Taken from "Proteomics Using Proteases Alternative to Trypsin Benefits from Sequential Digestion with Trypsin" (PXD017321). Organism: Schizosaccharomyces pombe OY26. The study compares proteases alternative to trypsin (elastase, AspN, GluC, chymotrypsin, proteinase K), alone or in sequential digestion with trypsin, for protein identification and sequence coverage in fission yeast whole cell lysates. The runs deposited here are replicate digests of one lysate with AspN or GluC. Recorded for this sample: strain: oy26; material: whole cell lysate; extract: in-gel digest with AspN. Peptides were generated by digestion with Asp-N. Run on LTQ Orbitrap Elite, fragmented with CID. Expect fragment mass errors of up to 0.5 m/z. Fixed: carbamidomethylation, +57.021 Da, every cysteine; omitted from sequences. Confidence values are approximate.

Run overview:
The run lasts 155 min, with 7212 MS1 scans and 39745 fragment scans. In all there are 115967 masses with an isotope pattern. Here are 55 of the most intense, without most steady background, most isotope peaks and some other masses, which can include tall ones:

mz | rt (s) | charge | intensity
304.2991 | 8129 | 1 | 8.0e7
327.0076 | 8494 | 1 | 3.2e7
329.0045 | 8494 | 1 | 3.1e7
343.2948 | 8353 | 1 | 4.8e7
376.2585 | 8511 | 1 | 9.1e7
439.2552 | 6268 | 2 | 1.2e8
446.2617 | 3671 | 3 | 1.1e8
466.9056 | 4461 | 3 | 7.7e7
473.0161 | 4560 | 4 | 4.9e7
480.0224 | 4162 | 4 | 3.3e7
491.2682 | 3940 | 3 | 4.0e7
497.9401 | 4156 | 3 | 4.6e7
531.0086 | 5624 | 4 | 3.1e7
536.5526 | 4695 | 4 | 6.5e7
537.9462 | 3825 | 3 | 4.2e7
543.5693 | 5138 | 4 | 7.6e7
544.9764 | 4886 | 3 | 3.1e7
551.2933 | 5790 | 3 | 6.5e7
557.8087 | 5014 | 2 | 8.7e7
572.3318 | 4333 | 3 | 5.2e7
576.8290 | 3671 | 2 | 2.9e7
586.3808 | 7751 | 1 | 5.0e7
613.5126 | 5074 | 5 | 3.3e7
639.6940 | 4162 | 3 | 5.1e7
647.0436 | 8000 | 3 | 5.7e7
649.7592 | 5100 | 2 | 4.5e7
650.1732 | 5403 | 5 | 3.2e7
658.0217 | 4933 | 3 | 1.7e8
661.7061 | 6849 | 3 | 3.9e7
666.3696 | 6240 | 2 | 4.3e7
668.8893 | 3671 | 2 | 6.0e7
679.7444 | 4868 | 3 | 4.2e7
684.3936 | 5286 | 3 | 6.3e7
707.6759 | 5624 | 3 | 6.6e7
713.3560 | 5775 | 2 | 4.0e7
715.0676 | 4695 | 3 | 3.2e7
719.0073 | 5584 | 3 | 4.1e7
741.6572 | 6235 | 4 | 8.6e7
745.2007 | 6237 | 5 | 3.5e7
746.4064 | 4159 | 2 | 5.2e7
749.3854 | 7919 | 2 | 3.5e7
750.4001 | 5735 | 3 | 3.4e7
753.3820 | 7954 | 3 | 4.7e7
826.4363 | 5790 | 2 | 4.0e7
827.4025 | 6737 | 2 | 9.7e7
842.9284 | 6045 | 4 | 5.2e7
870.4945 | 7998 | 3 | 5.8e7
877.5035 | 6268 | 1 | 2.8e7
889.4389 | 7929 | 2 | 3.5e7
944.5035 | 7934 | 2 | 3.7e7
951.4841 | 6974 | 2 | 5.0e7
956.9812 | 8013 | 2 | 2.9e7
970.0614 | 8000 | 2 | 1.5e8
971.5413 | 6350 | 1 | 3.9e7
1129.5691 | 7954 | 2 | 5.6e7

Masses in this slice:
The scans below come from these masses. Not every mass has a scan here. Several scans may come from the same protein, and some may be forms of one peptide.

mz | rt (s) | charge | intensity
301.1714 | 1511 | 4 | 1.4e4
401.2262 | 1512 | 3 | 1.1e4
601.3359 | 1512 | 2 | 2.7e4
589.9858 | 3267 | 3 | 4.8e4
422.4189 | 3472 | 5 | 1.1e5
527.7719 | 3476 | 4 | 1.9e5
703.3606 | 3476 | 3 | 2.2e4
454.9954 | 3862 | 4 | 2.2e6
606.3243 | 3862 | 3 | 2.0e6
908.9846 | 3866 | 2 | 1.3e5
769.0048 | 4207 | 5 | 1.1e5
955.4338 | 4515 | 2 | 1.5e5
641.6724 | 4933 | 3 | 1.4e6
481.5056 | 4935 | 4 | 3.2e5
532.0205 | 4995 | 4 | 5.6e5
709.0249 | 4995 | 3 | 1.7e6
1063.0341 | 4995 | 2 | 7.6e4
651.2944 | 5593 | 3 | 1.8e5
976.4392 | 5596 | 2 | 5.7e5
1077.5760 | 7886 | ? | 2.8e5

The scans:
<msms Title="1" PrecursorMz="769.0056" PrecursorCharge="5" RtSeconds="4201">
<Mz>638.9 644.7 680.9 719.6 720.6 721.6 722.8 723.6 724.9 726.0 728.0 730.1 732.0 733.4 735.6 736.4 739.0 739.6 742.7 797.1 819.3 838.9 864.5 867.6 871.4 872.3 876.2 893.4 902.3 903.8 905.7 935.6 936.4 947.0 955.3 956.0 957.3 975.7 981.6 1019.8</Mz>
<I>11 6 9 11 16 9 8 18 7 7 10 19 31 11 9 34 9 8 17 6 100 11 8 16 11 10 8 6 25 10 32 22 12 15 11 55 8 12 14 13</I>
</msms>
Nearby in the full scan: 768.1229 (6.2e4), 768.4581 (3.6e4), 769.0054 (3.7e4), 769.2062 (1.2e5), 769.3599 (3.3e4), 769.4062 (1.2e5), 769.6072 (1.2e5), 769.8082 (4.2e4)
Call: DDKNWIKHTLTWQHKTGDPVTLKYRAVTRTTM
Reliability: 90%
Alternative assignments: none
Peak assignments: 819.3 y(14)^2 | 956.0 y(17)^2 | 1019.8 y(18)^2 | 935.6 y(8) or y(24)^3

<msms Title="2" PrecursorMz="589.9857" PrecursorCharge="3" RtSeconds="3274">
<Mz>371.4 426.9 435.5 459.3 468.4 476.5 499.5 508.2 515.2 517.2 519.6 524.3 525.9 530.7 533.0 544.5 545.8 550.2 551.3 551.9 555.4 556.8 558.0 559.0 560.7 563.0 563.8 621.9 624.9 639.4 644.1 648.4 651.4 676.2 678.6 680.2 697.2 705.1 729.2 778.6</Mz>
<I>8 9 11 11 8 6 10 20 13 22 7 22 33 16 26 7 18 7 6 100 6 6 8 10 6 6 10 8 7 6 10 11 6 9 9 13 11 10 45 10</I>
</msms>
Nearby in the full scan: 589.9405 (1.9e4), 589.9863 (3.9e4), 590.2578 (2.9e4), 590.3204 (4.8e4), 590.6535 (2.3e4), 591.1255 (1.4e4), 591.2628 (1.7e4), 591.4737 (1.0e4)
Call: DPVTLKYRAVTRTTM[+15.9949]
Reliability: 98%
Alternative assignments: none
Peak assignments: 524.3 y(4) | 476.5 y(8)^2 | 558.0 y(9)^2 | 621.9 y(10)^2 | 678.6 y(11)^2 | 729.2 y(12)^2 | 778.6 y(13)^2 | 551.9 y(14)^3 | 508.2 b(5)-H2O

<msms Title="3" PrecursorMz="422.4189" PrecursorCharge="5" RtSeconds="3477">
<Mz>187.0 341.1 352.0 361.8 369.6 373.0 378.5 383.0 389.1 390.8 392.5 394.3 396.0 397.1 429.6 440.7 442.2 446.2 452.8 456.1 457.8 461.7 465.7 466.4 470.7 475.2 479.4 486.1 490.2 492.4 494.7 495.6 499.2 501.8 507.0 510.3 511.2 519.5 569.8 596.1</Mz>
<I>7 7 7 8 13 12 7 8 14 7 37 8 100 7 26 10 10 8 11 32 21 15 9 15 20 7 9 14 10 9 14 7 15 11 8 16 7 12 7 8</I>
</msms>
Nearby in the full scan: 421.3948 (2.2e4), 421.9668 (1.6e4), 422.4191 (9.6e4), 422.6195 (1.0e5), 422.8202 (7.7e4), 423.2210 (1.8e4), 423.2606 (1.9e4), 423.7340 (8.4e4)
Call: DDKNWIKHTLTWQHKTG
Reliability: 90%
Alternative assignments: none
Peak assignments: 442.2 y(4) | 486.1 y(8)^2 | 519.5 b(8)^2 | 569.8 b(9)^2 | 456.1 b(4)-NH3

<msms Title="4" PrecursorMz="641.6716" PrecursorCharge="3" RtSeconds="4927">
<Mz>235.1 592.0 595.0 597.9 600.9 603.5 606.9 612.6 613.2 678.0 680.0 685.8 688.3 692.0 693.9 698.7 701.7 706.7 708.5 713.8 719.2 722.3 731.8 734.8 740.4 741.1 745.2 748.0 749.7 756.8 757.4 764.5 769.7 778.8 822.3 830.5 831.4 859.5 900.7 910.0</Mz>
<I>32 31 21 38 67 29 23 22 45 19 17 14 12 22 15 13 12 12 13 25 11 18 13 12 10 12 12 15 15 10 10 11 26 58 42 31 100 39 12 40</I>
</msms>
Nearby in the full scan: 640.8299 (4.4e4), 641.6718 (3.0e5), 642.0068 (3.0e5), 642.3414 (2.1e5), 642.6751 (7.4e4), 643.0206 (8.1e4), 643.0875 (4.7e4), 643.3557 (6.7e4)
Call: DFYQKLGFKKVASFGTS
Reliability: 90%
Alternative assignments: none
Peak assignments: 685.8 y(13)^2 | 749.7 y(14)^2 | 831.4 y(15)^2 | 603.5 y(16)^3 | 678.0 b(11)^2 | 713.8 b(12)^2 | 756.8 b(13)^2 | 830.5 b(14)^2 | 606.9 b(16)^3 | 748.0 b(13)-H2O^2 | 900.7 b(16)-H2O^2 | 235.1 a(2)

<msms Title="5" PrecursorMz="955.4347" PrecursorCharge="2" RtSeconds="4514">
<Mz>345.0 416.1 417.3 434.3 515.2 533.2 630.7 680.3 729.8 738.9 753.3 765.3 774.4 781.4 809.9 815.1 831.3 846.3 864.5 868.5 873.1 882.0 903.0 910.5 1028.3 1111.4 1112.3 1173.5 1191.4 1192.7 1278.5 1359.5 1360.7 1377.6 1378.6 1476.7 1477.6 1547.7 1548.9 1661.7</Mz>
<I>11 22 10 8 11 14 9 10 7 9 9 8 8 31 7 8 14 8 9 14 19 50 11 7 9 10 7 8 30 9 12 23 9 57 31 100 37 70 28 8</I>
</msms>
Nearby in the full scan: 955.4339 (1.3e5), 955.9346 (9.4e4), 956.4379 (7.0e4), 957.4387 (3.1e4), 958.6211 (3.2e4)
Call: SGETVHGISCYSVVANTE
Reliability: 99%
Alternative assignments: none
Peak assignments: 434.3 y(4) | 533.2 y(5) | 781.4 b(8) | 868.5 b(9) | 1028.3 b(10) | 1191.4 b(11) | 1278.5 b(12) | 1377.6 b(13) | 1476.7 b(14) | 738.9 b(14)^2 | 1547.7 b(15) | 774.4 b(15)^2 | 1661.7 b(16) | 831.3 b(16)^2 | 882.0 b(17)^2 | 345.0 y(3)-H2O | 416.1 y(4)-H2O | 515.2 y(5)-H2O | 864.5 y(8)-H2O | 1111.4 y(10)-H2O | 809.9 y(15)-H2O^2 | 903.0 y(17)-H2O^2 | 1173.5 b(11)-H2O | 1359.5 b(13)-H2O | 729.8 b(14)-H2O^2 | 765.3 b(15)-H2O^2 | 753.3 a(8) | 1112.3 y(10)-H2O iso1 | 1360.7 b(13)-H2O iso1 | 1378.6 b(13) iso1 | 1477.6 b(14) iso1 | 1548.9 b(15) iso1

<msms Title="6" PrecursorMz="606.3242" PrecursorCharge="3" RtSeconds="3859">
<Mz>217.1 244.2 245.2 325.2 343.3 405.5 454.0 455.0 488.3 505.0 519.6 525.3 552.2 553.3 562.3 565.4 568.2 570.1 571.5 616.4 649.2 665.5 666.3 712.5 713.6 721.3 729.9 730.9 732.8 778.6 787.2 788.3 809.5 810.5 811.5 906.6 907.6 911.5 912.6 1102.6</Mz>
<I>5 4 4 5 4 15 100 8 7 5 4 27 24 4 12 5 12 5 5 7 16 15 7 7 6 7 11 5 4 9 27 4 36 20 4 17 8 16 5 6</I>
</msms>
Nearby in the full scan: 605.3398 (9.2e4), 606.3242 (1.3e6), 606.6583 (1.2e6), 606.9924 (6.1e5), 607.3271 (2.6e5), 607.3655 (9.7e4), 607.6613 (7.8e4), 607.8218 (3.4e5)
Call: DENEVKPVPPFKRVY
Reliability: 99%
Alternative assignments: none
Peak assignments: 565.4 y(4) | 712.5 y(5) | 809.5 y(6) | 405.5 y(6)^2 | 906.6 y(7) | 454.0 y(7)^2 | 1102.6 y(9) | 552.2 y(9)^2 | 616.4 y(10)^2 | 665.5 y(11)^2 | 729.9 y(12)^2 | 787.2 y(13)^2 | 525.3 y(13)^3 | 568.2 y(14)^3 | 245.2 b(2) | 488.3 b(4) | 911.5 b(8) | 505.0 b(9)^2 | 570.1 b(5)-NH3 | 217.1 a(2) | 810.5 y(6) iso1 | 907.6 y(7) iso1 | 912.6 b(8) iso1

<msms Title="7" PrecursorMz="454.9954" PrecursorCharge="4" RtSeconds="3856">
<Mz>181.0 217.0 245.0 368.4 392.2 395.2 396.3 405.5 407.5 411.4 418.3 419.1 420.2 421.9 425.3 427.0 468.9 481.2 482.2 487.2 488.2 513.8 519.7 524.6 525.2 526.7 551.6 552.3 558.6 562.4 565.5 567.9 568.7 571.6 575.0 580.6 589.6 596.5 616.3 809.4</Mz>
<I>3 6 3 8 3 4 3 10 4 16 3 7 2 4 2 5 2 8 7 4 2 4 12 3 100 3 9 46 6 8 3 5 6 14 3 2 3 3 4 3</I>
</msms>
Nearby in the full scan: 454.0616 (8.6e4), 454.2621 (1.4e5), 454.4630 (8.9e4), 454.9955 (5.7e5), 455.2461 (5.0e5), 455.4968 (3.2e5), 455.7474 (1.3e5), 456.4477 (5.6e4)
Same neutral mass as scan 6, at another charge and at about the same time. The peaks in common include scan 6's b(2), y(4), y(6), y(6)^2, y(9)^2 and y(13)^3.
Call: DENEVKPVPPFKRVY
Reliability: 99%
Alternative assignments: none
Peak assignments: 565.5 y(4) | 809.4 y(6) | 405.5 y(6)^2 | 552.3 y(9)^2 | 368.4 y(9)^3 | 411.4 y(10)^3 | 525.2 y(13)^3 | 245.0 b(2) | 481.2 y(12)-H2O^3 | 217.0 a(2) | 562.4 y(14)-H2O^3 or y(14)-NH3^3

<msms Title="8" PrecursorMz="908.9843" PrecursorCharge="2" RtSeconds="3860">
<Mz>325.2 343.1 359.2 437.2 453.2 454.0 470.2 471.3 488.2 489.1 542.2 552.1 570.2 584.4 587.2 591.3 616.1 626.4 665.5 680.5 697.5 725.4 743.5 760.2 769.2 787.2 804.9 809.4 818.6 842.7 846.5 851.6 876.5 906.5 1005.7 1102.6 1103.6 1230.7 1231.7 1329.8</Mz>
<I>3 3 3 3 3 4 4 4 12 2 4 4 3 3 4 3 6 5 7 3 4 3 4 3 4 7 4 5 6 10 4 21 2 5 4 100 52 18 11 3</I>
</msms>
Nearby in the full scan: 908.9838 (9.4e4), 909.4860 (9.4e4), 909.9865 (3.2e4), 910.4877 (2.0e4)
The same neutral mass as scan 6, at another charge and at about the same time. Recurring here: scan 6's b(4), y(6), y(7), y(7)^2, y(9) and y(11)^2.
Call: DENEVKPVPPFKRVY
Reliability: 99%
Alternative assignments: none
Peak assignments: 437.2 y(3) | 809.4 y(6) | 906.5 y(7) | 454.0 y(7)^2 | 1005.7 y(8) | 1102.6 y(9) | 1230.7 y(10) | 1329.8 y(11) | 665.5 y(11)^2 | 851.6 y(14)^2 | 359.2 b(3) | 488.2 b(4) | 587.2 b(5) | 842.7 y(14)-H2O^2 | 470.2 b(4)-H2O | 570.2 b(5)-NH3 | 489.1 b(4) iso1 | 1103.6 y(9) iso1 | 1231.7 y(10) iso1

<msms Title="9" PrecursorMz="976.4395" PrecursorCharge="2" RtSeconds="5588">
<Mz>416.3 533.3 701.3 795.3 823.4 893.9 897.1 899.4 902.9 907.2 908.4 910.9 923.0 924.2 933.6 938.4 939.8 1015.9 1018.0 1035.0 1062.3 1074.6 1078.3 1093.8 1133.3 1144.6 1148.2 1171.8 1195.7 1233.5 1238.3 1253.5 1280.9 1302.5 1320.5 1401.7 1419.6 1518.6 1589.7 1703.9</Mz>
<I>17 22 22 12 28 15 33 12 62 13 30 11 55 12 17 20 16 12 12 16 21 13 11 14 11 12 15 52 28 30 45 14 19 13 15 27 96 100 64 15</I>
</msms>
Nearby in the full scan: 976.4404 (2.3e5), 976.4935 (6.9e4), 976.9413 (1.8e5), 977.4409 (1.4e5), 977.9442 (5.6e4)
Against scan 5, the neutral mass is about 42.01 Da heavier. Recurring here: scan 5's y(5). Moved by the same mass: that scan's b(8) to 823.4, b(11) to 1233.5, b(12) to 1320.5, b(13) to 1419.6, b(14) to 1518.6.
Call: [+42.0106]-SGETVHGISCYSVVANTE
Reliability: 99%
Alternative assignments: none
Peak assignments: 533.3 y(5) | 823.4 b(8) | 1233.5 b(11) | 1320.5 b(12) | 1419.6 b(13) | 1518.6 b(14) | 1589.7 b(15) | 701.3 y(7)-H2O | 1302.5 b(12)-H2O | 795.3 a(8) | 902.9 b(17)^2 or y(17)-H2O^2

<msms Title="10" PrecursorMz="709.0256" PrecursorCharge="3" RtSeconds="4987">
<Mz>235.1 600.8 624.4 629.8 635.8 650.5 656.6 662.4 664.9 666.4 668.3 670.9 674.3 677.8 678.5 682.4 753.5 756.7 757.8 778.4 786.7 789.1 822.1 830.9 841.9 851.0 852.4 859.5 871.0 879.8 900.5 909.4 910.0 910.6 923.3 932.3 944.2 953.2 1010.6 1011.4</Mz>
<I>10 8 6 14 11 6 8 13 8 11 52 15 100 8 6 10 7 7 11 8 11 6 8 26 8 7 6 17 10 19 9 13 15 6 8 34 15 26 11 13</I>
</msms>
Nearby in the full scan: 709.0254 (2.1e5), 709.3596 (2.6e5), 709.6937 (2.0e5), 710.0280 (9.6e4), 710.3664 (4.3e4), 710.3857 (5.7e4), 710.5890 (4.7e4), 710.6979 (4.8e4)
Relative to scan 4, the neutral mass is about 202.06 Da heavier. Recurring here: that scan's b(11)^2 and b(14)^2. Shifted by that mass, divided by the ion's charge: scan 4's b(16)^3 to 674.3 (b(18)^3 here), y(13)^2 to 786.7 (y(15)^2 here), y(15)^2 to 932.3 (y(17)^2 here), y(16)^3 to 670.9 (y(18)^3 here).
Call: DFYQKLGFKKVASFGTSDS
Reliability: 99%
Alternative assignments: none
Peak assignments: 786.7 y(15)^2 | 932.3 y(17)^2 | 670.9 y(18)^3 | 682.4 b(5) | 677.8 b(11)^2 | 830.9 b(14)^2 | 909.4 b(16)^2 | 953.2 b(17)^2 | 635.8 b(17)^3 | 1010.6 b(18)^2 | 674.3 b(18)^3 | 778.4 b(6)-NH3 | 900.5 b(16)-H2O^2 | 944.2 b(17)-H2O^2 | 235.1 a(2)

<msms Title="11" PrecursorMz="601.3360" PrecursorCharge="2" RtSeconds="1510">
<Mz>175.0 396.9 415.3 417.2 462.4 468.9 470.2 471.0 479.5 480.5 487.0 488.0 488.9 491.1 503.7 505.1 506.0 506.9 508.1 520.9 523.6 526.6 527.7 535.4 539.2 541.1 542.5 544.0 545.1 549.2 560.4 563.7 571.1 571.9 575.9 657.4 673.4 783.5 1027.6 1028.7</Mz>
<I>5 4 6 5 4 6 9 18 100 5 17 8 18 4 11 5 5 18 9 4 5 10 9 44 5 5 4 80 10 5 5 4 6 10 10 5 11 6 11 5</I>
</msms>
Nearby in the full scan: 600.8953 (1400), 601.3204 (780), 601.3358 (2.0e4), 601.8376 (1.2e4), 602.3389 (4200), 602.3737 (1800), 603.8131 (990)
Call: DEKRQKLER
Reliability: 98%
Alternative assignments: none
Peak assignments: 175.0 y(1) | 417.2 y(3) | 673.4 y(5) | 415.3 y(6)^2 | 479.5 y(7)^2 | 544.0 y(8)^2 | 657.4 b(5) | 1027.6 b(8) | 470.2 y(7)-H2O^2 | 1028.7 b(8) iso1

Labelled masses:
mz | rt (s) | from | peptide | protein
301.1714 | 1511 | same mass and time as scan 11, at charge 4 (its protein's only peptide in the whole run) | DEKRQKLER | pdc2 (rests on one peptide)
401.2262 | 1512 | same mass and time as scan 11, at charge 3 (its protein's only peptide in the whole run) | DEKRQKLER | pdc2 (rests on one peptide)
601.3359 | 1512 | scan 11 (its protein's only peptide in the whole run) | DEKRQKLER | pdc2 (rests on one peptide)
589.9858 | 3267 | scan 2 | DPVTLKYRAVTRTTM[+15.9949] | sdh1
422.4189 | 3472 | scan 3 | DDKNWIKHTLTWQHKTG | sdh1
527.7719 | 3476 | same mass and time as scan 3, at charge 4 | DDKNWIKHTLTWQHKTG | sdh1
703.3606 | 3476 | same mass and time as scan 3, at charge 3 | DDKNWIKHTLTWQHKTG | sdh1
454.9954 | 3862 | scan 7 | DENEVKPVPPFKRVY | sdh1
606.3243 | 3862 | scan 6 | DENEVKPVPPFKRVY | sdh1
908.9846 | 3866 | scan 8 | DENEVKPVPPFKRVY | sdh1
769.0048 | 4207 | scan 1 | DDKNWIKHTLTWQHKTGDPVTLKYRAVTRTTM | sdh1
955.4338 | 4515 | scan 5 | SGETVHGISCYSVVANTE | pfk1
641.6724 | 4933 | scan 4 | DFYQKLGFKKVASFGTS | pfk1
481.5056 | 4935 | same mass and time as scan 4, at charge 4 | DFYQKLGFKKVASFGTS | pfk1
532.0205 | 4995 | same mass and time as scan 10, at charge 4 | DFYQKLGFKKVASFGTSDS | pfk1
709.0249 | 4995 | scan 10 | DFYQKLGFKKVASFGTSDS | pfk1
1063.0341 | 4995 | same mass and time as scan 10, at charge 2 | DFYQKLGFKKVASFGTSDS | pfk1
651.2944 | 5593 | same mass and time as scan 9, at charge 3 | [+42.0106]-SGETVHGISCYSVVANTE | pfk1
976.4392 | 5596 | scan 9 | [+42.0106]-SGETVHGISCYSVVANTE | pfk1
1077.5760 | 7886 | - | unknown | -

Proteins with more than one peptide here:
- Scans 1, 2, 3, 6, 7 and 8: 4 peptides of Probable succinate dehydrogenase [ubiquinone] flavoprotein subunit, mitochondrial (sdh1, Q9UTJ7). These scans cover residues 595-641 of its 641 residues.
- Scans 4, 5, 9 and 10: 3 peptides of ATP-dependent 6-phosphofructokinase (pfk1, O42938). These scans cover residues 2-19 and 27-45 of its 942 residues.